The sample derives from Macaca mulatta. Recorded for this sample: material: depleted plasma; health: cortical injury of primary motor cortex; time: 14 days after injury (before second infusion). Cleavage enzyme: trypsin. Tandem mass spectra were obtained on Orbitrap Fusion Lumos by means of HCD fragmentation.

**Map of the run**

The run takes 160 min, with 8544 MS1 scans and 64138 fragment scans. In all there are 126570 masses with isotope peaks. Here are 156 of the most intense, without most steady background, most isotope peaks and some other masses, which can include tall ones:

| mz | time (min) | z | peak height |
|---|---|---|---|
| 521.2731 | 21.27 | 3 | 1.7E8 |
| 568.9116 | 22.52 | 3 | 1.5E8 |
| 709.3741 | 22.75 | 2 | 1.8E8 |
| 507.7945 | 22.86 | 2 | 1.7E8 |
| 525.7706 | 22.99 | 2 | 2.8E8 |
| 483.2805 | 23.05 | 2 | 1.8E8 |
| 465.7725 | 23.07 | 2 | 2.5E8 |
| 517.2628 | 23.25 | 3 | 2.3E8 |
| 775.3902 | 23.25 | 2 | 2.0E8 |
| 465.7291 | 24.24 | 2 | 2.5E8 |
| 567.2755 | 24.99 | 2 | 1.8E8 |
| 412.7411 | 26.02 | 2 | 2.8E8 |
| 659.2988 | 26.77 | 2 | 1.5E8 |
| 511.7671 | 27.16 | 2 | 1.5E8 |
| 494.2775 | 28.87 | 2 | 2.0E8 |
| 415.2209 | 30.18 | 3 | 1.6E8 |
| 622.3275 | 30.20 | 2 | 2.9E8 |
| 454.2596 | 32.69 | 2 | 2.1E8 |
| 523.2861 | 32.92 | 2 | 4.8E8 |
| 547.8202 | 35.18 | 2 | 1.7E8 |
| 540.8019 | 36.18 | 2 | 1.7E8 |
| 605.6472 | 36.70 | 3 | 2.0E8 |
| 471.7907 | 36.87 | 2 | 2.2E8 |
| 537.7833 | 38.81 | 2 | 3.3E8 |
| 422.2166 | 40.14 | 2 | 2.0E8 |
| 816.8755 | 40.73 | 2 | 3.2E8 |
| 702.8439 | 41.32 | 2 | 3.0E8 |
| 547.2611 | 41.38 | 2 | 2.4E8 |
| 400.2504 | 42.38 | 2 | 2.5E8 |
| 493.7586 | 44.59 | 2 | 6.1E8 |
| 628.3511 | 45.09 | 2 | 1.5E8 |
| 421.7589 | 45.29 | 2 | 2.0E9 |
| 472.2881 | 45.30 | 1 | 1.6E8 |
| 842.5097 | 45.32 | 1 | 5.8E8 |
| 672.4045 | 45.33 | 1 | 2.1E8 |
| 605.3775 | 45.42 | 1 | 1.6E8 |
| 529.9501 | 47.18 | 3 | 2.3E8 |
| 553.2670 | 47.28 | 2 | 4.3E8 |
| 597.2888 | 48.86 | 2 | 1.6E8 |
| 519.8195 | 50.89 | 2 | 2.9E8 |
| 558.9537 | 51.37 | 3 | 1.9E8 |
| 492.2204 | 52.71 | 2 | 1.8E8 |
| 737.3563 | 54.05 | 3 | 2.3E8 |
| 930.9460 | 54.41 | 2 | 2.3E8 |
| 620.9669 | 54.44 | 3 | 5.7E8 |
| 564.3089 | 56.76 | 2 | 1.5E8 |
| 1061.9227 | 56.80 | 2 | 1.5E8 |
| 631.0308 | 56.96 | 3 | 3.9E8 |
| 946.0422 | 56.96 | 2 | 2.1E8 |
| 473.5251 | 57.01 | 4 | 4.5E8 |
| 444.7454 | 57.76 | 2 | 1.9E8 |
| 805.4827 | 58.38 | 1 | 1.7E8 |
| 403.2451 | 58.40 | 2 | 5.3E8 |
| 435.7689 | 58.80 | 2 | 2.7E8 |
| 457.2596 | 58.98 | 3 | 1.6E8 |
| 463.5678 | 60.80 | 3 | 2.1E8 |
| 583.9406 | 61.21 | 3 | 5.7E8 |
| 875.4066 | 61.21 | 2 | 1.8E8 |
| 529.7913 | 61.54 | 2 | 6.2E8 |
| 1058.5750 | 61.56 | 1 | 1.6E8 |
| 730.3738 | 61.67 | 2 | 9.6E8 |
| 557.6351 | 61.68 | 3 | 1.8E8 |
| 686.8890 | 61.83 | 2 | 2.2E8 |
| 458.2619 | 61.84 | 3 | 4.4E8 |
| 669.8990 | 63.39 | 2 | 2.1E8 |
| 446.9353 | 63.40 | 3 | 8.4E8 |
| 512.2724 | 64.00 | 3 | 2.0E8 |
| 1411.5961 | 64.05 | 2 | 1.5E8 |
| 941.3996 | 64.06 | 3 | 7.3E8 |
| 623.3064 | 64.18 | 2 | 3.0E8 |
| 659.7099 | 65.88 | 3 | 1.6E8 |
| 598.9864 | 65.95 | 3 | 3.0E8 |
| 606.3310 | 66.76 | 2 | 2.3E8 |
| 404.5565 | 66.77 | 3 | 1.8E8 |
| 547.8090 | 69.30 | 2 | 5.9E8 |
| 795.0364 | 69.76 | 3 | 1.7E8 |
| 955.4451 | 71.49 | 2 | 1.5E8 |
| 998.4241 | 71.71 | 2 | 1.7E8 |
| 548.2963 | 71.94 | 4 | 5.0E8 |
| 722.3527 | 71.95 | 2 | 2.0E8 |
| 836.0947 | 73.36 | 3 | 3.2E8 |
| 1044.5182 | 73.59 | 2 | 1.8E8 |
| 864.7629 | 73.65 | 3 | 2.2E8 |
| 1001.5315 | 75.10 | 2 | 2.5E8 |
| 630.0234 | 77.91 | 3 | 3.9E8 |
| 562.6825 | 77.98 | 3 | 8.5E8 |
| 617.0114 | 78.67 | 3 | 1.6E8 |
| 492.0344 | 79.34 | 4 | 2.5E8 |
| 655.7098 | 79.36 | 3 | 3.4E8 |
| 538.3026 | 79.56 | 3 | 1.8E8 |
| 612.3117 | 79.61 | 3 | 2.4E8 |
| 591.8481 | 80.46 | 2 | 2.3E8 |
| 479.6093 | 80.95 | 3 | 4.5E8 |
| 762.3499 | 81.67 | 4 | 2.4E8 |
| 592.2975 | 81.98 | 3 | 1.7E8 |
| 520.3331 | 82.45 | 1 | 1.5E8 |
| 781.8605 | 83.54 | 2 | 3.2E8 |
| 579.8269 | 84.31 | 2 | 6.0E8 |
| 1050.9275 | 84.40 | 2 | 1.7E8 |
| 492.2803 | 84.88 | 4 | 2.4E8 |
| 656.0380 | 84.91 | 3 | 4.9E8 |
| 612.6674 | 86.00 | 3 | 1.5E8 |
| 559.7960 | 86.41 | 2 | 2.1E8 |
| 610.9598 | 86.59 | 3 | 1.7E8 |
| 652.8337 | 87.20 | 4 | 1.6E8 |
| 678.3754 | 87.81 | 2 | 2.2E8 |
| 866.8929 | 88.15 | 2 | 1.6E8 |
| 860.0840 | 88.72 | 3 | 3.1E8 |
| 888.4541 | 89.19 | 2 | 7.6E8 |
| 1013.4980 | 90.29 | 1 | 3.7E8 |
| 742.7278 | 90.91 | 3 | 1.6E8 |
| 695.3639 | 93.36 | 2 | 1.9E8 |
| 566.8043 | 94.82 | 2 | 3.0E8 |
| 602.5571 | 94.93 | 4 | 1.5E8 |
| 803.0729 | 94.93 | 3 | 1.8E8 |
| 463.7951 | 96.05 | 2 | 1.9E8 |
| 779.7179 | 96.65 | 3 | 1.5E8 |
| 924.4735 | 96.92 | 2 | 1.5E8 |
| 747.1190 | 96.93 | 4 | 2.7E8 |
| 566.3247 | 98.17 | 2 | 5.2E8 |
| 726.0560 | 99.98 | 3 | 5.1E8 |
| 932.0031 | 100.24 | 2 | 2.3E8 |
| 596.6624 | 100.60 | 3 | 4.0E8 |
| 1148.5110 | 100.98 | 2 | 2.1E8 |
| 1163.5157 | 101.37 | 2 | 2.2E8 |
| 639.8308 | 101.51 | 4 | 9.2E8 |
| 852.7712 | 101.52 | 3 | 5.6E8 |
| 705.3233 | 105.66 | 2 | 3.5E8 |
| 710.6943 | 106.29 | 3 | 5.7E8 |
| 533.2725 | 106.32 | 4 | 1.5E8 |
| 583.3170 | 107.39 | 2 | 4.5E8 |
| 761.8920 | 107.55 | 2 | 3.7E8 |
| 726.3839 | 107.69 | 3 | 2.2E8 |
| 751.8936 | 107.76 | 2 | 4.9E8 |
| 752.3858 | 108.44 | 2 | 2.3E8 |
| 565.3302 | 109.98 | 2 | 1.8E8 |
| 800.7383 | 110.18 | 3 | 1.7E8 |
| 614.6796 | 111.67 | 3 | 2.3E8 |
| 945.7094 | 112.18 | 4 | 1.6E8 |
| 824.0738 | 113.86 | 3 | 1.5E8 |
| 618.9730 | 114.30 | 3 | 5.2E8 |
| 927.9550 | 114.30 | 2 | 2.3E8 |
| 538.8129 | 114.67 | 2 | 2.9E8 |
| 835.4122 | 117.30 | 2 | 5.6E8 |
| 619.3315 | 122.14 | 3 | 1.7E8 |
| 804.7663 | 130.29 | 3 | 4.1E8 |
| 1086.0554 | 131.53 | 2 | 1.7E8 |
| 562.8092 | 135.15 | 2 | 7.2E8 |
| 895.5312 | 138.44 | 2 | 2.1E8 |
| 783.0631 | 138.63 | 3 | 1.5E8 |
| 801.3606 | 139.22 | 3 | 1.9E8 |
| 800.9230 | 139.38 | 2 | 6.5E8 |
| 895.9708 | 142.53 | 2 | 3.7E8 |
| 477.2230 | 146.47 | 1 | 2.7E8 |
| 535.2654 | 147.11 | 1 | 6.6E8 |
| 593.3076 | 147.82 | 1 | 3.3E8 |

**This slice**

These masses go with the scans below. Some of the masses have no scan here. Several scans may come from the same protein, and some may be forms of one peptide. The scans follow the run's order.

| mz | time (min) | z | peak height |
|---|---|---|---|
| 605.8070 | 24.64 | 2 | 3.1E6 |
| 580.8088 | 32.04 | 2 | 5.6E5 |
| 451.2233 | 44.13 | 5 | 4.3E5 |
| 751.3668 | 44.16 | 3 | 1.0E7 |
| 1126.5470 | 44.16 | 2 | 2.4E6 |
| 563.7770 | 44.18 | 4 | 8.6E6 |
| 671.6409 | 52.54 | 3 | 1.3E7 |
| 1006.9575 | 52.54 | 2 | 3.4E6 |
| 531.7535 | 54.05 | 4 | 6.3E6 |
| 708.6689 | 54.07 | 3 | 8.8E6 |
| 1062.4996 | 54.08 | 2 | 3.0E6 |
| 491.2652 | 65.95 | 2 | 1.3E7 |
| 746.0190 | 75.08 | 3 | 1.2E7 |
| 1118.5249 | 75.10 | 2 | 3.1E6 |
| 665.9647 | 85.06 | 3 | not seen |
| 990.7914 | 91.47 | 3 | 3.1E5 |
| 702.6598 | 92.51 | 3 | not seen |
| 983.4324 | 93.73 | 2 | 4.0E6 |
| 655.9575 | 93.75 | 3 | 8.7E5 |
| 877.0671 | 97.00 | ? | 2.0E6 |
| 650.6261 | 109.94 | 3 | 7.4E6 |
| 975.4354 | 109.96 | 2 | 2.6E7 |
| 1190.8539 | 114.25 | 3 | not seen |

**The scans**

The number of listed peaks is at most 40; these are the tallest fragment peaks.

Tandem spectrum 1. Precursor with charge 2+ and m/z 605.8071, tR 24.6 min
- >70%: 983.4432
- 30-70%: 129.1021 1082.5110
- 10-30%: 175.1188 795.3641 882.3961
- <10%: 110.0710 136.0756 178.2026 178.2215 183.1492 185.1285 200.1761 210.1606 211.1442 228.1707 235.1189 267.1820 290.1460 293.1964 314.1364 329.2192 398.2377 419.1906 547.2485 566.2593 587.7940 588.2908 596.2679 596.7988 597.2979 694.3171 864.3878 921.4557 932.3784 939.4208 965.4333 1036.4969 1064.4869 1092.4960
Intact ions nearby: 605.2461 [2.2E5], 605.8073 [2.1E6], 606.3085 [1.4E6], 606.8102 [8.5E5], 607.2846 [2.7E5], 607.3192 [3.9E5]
Leading candidate: KVTSTFQEDR [high]
Assigned peaks: y1 (175.1188); y2 (290.1460); y3 (419.1906); y4 (547.2485); y5 (694.3171); y6 (795.3641); y7 (882.3961); y8 (983.4432); y9 (1082.5110); b2 (228.1707); b3 (329.2192); b9 (1036.4969); y7-H2O (864.3878); y8-H2O (965.4333); b2-H2O (210.1606); b2-NH3 (211.1442); b4-H2O (398.2377); a2 (200.1761); parent-H2O++ (596.7988); parent-NH3++ (597.2979)

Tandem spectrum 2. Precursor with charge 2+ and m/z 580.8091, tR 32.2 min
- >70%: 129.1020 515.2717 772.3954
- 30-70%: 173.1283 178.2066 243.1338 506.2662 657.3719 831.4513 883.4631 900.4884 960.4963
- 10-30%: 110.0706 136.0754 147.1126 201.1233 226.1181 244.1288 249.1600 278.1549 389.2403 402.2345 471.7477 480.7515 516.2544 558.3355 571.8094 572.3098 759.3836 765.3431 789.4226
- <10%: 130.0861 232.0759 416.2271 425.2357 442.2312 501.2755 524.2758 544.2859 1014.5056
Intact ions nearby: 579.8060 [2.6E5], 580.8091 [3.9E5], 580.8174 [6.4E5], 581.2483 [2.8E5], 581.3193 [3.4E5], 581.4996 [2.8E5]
Leading candidate: SLEC[Carbamidomethyl]LRPGTK [high]
Assigned peaks: y1 (147.1126); y4 (402.2345); y5 (558.3355); y7 (831.4513); y7++ (416.2271); y8 (960.4963); y8++ (480.7515); b2 (201.1233); b6 (759.3836); b9 (1014.5056); y1-H2O (129.1020); y1-NH3 (130.0861); y8-H2O++ (471.7477); a2 (173.1283); parent-H2O++ (571.8094); parent-H2O++ isotope (572.3098)

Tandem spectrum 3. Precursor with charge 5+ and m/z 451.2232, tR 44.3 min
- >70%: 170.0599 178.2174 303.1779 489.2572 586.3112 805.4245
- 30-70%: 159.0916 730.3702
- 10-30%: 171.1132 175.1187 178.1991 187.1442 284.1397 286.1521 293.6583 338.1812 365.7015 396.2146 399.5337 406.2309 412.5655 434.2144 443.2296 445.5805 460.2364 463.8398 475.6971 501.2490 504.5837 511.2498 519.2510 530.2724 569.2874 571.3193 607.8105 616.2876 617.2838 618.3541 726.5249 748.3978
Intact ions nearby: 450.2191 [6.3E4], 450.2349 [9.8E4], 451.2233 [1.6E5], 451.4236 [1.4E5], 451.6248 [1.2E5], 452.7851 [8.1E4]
Leading candidate: KYTHLSC[Carbamidomethyl]NKVFC[Carbamidomethyl]QPWQR [fairly high]
Assigned peaks: y1 (175.1187); y2 (303.1779); y3 (489.2572); y4 (586.3112); y4++ (293.6583); b4 (530.2724); b6++ (365.7015); b11+++ (460.2364); y2-NH3 (286.1521); y4-NH3 (569.2874); PW internal (284.1397); HLS internal (338.1812); imm. W (159.0916)

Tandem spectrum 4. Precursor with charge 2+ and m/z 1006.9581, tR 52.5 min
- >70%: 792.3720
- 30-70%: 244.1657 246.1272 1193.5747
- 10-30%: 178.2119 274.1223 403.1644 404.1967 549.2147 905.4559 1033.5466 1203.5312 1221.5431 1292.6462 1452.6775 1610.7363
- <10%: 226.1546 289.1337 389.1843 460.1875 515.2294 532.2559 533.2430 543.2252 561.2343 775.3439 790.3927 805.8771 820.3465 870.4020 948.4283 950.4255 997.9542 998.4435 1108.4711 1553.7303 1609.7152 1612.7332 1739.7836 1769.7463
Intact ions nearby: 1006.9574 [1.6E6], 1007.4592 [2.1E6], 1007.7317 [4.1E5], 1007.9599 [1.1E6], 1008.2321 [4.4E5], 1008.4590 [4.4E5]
Leading candidate: C[Carbamidomethyl]IEGTC[Carbamidomethyl]VC[Carbamidomethyl]KLPYQC[Carbamidomethyl]PK [high]
Assigned peaks: y2 (244.1657); y3 (404.1967); y4 (532.2559); y6 (792.3720); y7 (905.4559); y8 (1033.5466); y9 (1193.5747); y10 (1292.6462); y11 (1452.6775); y12 (1553.7303); y13 (1610.7363); y13++ (805.8771); y14 (1739.7836); y14++ (870.4020); b2 (274.1223); b3 (403.1644); b4 (460.1875); b5 (561.2343); b9 (1108.4711); b10 (1221.5431); b13 (1609.7152); b14 (1769.7463); y2-H2O (226.1546); y4-NH3 (515.2294); y6-NH3 (775.3439); b5-H2O (543.2252); b10-H2O (1203.5312); a2 (246.1272); a5 (533.2430); parent-H2O++ (997.9542); parent-NH3++ (998.4435); C[Carbamidomethyl]K internal (289.1337); PYQ internal (389.1843); PYQC[Carbamidomethyl] internal (549.2147)

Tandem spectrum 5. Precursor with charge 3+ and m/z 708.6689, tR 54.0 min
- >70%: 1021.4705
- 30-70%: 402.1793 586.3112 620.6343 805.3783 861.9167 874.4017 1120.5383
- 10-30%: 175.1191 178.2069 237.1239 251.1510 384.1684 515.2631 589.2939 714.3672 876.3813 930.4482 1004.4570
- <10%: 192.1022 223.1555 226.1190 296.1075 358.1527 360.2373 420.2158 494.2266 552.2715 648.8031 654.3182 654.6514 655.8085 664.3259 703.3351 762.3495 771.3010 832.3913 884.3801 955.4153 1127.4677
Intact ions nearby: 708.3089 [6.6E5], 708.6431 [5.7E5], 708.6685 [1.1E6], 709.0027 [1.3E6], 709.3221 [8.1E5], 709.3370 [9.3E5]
Against scan 3, this peptide measures about 128.09 Da lighter. Shared peaks include that scan's y1 and y4. Moved by the same mass: scan 3's b4 to 402.1793 (b3 here).
Leading candidate: YTHLSC[Carbamidomethyl]NKVFC[Carbamidomethyl]QPWQR [high]
Assigned peaks: y1 (175.1191); y4 (586.3112); y5 (714.3672); y6 (874.4017); y7 (1021.4705); y8 (1120.5383); y12++ (805.3783); y13++ (861.9167); y14++ (930.4482); y14+++ (620.6343); y15+++ (654.3182); b3 (402.1793); b4 (515.2631); b8 (1004.4570); b9++ (552.2715); b3-H2O (384.1684); b8-NH3++ (494.2266); a2 (237.1239); HL-CO internal (223.1555); QP internal (226.1190); HL internal (251.1510); y15+++ isotope (654.6514)

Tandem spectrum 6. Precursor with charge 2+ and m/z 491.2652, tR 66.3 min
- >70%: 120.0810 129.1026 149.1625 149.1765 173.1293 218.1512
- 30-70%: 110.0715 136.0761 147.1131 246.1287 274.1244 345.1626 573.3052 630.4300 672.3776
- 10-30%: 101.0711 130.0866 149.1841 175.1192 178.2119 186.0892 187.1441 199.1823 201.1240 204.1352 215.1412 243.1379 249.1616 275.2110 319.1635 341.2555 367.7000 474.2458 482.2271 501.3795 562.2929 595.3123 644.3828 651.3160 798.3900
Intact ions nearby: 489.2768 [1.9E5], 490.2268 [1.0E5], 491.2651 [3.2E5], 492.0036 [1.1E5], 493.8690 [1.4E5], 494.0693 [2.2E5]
Leading candidate: no peptide assigned

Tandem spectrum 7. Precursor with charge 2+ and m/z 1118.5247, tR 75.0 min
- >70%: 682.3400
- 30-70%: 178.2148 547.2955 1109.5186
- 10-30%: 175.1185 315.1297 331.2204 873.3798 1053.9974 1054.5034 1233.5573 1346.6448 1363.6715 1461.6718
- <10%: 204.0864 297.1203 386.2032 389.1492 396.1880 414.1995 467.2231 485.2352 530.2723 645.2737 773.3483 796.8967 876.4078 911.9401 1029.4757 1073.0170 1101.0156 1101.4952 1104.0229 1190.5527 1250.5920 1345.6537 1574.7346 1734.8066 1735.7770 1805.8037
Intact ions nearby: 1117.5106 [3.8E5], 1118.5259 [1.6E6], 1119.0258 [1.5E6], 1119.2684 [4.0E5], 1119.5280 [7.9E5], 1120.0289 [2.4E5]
Leading candidate: EANVAC[Carbamidomethyl]LDLGFQQGADSERR [high]
Assigned peaks: y1 (175.1185); y2 (331.2204); y4 (547.2955); y11 (1250.5920); y12 (1363.6715); y12++ (682.3400); y15++ (876.4078); y16++ (911.9401); y19++ (1053.9974); b3 (315.1297); b4 (414.1995); b5 (485.2352); b6 (645.2737); b8 (873.3798); b11 (1190.5527); b15 (1574.7346); y4-NH3 (530.2723); y7-NH3 (773.3483); y9-NH3 (1029.4757); y11-NH3 (1233.5573); y12-H2O (1345.6537); y12-NH3 (1346.6448); y13-NH3 (1461.6718); y15-NH3 (1734.8066); y16-NH3 (1805.8037); b3-H2O (297.1203); b4-H2O (396.1880); b5-H2O (467.2231); a4 (386.2032); parent-H2O++ (1109.5186); C[Carbamidomethyl]LD internal (389.1492); y19++ isotope (1054.5034)

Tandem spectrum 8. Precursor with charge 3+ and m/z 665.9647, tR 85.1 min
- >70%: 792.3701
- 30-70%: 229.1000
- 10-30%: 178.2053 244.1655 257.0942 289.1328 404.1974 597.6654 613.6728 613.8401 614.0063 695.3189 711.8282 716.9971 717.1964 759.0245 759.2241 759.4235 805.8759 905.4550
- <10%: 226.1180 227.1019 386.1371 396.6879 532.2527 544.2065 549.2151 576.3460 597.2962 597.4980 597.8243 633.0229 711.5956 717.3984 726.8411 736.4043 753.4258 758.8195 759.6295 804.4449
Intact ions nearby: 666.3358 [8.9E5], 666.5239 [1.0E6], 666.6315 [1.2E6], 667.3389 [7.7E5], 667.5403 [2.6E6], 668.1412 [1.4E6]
Relative to scan 4, this peptide measures about 17.03 Da lighter. The peaks in common include that scan's y2, y3, y4, y6, y7 and y13++. Moved by the same mass: that scan's b2 to 257.0942, b3 to 386.1371, b5 to 544.2065.
Leading candidate: C[Pyro-carbamidomethyl]IEGTC[Carbamidomethyl]VC[Carbamidomethyl]KLPYQC[Carbamidomethyl]PK [medium]
Assigned peaks: y2 (244.1655); y3 (404.1974); y4 (532.2527); y5 (695.3189); y6 (792.3701); y6++ (396.6879); y7 (905.4550); y9++ (597.2962); y11++ (726.8411); y13++ (805.8759); b2 (257.0942); b3 (386.1371); b5 (544.2065); a2 (229.1000); C[Carbamidomethyl]K internal (289.1328); PYQC[Carbamidomethyl] internal (549.2151)

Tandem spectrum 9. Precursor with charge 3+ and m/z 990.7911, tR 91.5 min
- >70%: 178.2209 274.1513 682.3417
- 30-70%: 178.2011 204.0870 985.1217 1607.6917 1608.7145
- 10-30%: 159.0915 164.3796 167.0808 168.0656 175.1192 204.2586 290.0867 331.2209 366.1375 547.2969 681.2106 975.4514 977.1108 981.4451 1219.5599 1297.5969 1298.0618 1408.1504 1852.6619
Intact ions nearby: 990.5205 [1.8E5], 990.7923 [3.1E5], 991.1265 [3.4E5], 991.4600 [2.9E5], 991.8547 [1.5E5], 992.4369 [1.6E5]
Compared with scan 7, the neutral mass is about 734.32 Da heavier. The peaks in common include that scan's y1, y2, y4 and y12++. Moved by the same mass: scan 7's b5 to 1219.5599 (b11 here), b8 to 1607.6917 (b14 here).
Leading candidate: SSWSMREANVAC[Carbamidomethyl]LDLGFQQGADSERR [low]
Assigned peaks: y1 (175.1192); y2 (331.2209); y4 (547.2969); y4++ (274.1513); y12++ (682.3417); b11 (1219.5599); b14 (1607.6917); parent-NH3+++ (985.1217); imm. W (159.0915)

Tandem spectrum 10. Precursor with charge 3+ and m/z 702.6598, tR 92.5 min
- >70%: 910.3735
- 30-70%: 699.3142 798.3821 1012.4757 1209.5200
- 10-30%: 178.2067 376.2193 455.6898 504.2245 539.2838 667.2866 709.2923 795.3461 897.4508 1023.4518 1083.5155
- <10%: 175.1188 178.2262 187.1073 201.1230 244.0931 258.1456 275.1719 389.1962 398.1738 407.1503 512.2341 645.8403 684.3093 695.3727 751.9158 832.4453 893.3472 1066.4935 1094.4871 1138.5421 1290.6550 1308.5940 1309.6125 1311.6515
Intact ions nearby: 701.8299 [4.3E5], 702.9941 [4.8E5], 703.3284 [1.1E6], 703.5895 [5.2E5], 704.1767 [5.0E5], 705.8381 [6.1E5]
Leading candidate: RTMDYQDLADVVC[Carbamidomethyl]YTQK [high]
Assigned peaks: y2 (275.1719); y3 (376.2193); y4 (539.2838); y5 (699.3142); y6 (798.3821); y7 (897.4508); y8 (1012.4757); y9 (1083.5155); b3 (389.1962); b4 (504.2245); b5 (667.2866); b6 (795.3461); b6++ (398.1738); b7 (910.3735); b7++ (455.6898); b8 (1023.4518); b8++ (512.2341); b9 (1094.4871); b10 (1209.5200); b11 (1308.5940); y2-NH3 (258.1456); y9-NH3 (1066.4935); b7-NH3 (893.3472); QD internal (244.0931)

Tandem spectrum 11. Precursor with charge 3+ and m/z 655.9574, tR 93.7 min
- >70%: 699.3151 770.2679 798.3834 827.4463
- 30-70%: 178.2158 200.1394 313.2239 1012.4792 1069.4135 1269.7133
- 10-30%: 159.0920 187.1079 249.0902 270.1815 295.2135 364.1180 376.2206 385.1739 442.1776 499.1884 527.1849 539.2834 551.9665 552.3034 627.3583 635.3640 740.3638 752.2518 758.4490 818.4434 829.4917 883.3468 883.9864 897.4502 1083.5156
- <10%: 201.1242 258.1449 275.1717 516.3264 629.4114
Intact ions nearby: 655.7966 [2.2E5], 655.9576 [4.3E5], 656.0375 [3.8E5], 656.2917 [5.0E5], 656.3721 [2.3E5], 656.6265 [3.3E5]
Compared with scan 10, this peptide measures about 140.11 Da lighter. Shared peaks include scan 10's y2, y3, y4, y5, y6, y7, y8 and y9. Shifted by that mass: scan 10's b3 to 249.0902 (b2 here), b4 to 364.1180 (b3 here), b5 to 527.1849 (b4 here), b7 to 770.2679 (b6 here), b8 to 883.3468 (b7 here).
Leading candidate: TM[Oxidation]DYQDLADVVC[Carbamidomethyl]YTQK [high]
Assigned peaks: y2 (275.1717); y3 (376.2206); y4 (539.2834); y5 (699.3151); y6 (798.3834); y7 (897.4502); y8 (1012.4792); y9 (1083.5156); b2 (249.0902); b3 (364.1180); b4 (527.1849); b6 (770.2679); b7 (883.3468); b9 (1069.4135); y2-NH3 (258.1449); b6-H2O (752.2518); a4 (499.1884)
Probably mixed in: AKLPDATPTELAELVNKR, 3+, precursor 656.04. Ions: b2 (200.1394); b3 (313.2239); y4 (516.3264); y5 (629.4114); y6 (758.4490); y7 (829.4917); y11 (1269.7133)

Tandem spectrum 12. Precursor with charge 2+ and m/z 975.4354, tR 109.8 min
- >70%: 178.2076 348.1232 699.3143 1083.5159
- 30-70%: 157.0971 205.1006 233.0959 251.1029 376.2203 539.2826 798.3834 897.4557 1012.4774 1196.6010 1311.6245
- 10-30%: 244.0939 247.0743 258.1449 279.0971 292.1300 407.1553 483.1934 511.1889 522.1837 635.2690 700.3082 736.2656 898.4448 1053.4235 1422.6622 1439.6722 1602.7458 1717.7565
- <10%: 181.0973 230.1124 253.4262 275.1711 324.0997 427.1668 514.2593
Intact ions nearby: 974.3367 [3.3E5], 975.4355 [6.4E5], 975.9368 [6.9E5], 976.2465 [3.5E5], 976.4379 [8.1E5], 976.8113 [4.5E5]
Compared with scan 11, this peptide measures about 15.99 Da lighter. Recurring here: scan 11's y2, y3, y4, y5, y6, y7, y8 and y9. Moved by the same mass: scan 11's b2 to 233.0959, b3 to 348.1232, b4 to 511.1889, b9 to 1053.4235.
Leading candidate: TMDYQDLADVVC[Carbamidomethyl]YTQK [high]
Assigned peaks: y2 (275.1711); y3 (376.2203); y4 (539.2826); y5 (699.3143); y6 (798.3834); y7 (897.4557); y8 (1012.4774); y9 (1083.5159); y10 (1196.6010); y11 (1311.6245); y12 (1439.6722); y13 (1602.7458); b2 (233.0959); b3 (348.1232); b4 (511.1889); b9 (1053.4235); y2-NH3 (258.1449); y12-NH3 (1422.6622); b6-H2O (736.2656); a2 (205.1006); a4 (483.1934); TQ internal (230.1124); QD internal (244.0939); MD internal (247.0743); DY-CO internal (251.1029); DY internal (279.0971); YQ internal (292.1300); C[Carbamidomethyl]Y internal (324.0997); DYQ internal (407.1553); DYQD internal (522.1837)

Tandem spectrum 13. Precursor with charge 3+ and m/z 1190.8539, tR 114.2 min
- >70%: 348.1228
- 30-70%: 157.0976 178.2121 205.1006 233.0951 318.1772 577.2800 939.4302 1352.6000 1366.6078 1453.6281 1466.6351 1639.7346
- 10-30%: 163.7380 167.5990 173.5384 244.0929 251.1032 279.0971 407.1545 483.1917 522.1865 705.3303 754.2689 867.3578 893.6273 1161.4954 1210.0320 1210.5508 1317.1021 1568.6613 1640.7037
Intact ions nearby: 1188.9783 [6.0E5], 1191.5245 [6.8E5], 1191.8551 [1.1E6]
Leading candidate: TMDYQDLADVVC[Carbamidomethyl]YTQKADSPTNDSFQC[Carbamidomethyl]VNGK [fairly high]
Assigned peaks: y3 (318.1772); y5 (577.2800); y6 (705.3303); y8 (939.4302); y12 (1366.6078); y13 (1453.6281); y14 (1568.6613); y21++ (1210.0320); y23++ (1317.1021); y24++ (1352.6000); y26++ (1466.6351); b2 (233.0951); b3 (348.1228); b6 (754.2689); b7 (867.3578); a2 (205.1006); QD internal (244.0929); DY-CO internal (251.1032); DY internal (279.0971); DYQ internal (407.1545)

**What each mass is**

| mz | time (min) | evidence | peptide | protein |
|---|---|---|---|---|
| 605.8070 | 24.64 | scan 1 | KVTSTFQEDR | Complement factor I (G7MTM3) |
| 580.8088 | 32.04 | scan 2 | SLEC[Carbamidomethyl]LRPGTK | Complement factor I (G7MTM3) |
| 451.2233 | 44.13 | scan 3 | KYTHLSC[Carbamidomethyl]NKVFC[Carbamidomethyl]QPWQR | Complement factor I (G7MTM3) |
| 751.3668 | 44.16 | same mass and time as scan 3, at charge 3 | KYTHLSC[Carbamidomethyl]NKVFC[Carbamidomethyl]QPWQR | Complement factor I (G7MTM3) |
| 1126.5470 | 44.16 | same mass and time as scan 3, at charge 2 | KYTHLSC[Carbamidomethyl]NKVFC[Carbamidomethyl]QPWQR | Complement factor I (G7MTM3) |
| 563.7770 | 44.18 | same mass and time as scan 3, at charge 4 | KYTHLSC[Carbamidomethyl]NKVFC[Carbamidomethyl]QPWQR | Complement factor I (G7MTM3) |
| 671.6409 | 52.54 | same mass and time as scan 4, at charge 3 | C[Carbamidomethyl]IEGTC[Carbamidomethyl]VC[Carbamidomethyl]KLPYQC[Carbamidomethyl]PK | Complement factor I (G7MTM3) |
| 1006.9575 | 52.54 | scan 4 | C[Carbamidomethyl]IEGTC[Carbamidomethyl]VC[Carbamidomethyl]KLPYQC[Carbamidomethyl]PK | Complement factor I (G7MTM3) |
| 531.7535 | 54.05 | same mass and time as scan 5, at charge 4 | YTHLSC[Carbamidomethyl]NKVFC[Carbamidomethyl]QPWQR | Complement factor I (G7MTM3) |
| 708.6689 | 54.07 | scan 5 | YTHLSC[Carbamidomethyl]NKVFC[Carbamidomethyl]QPWQR | Complement factor I (G7MTM3) |
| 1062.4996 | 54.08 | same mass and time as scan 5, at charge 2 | YTHLSC[Carbamidomethyl]NKVFC[Carbamidomethyl]QPWQR | Complement factor I (G7MTM3) |
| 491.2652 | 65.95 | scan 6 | unknown | - |
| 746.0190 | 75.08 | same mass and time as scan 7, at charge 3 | EANVAC[Carbamidomethyl]LDLGFQQGADSERR | Complement factor I (G7MTM3) |
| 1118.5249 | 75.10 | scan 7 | EANVAC[Carbamidomethyl]LDLGFQQGADSERR | Complement factor I (G7MTM3) |
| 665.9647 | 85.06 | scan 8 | C[Pyro-carbamidomethyl]IEGTC[Carbamidomethyl]VC[Carbamidomethyl]KLPYQC[Carbamidomethyl]PK (uncertain) | Complement factor I (G7MTM3), if the peptide is right |
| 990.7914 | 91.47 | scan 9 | SSWSMREANVAC[Carbamidomethyl]LDLGFQQGADSERR (uncertain) | Complement factor I (G7MTM3), if the peptide is right |
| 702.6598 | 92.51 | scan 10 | RTMDYQDLADVVC[Carbamidomethyl]YTQK | Complement factor I (G7MTM3) |
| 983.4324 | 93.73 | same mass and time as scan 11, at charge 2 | TM[Oxidation]DYQDLADVVC[Carbamidomethyl]YTQK | Complement factor I (G7MTM3) |
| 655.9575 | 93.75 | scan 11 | TM[Oxidation]DYQDLADVVC[Carbamidomethyl]YTQK | Complement factor I (G7MTM3) |
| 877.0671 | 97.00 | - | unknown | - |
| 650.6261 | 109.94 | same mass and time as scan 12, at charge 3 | TMDYQDLADVVC[Carbamidomethyl]YTQK | Complement factor I (G7MTM3) |
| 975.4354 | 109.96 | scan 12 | TMDYQDLADVVC[Carbamidomethyl]YTQK | Complement factor I (G7MTM3) |
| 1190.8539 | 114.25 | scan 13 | TMDYQDLADVVC[Carbamidomethyl]YTQKADSPTNDSFQC[Carbamidomethyl]VNGK | Complement factor I (G7MTM3) |

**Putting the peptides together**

- Scans 1, 2, 3, 4, 5, 7, 10, 11, 12 and 13: 9 peptides of Complement factor I (EGK_16010, G7MTM3). These scans cover residues 19-28, 37-69, 90-99, 149-168 and 202-233 of its 591 residues. Scans 8 and 9 may belong here too.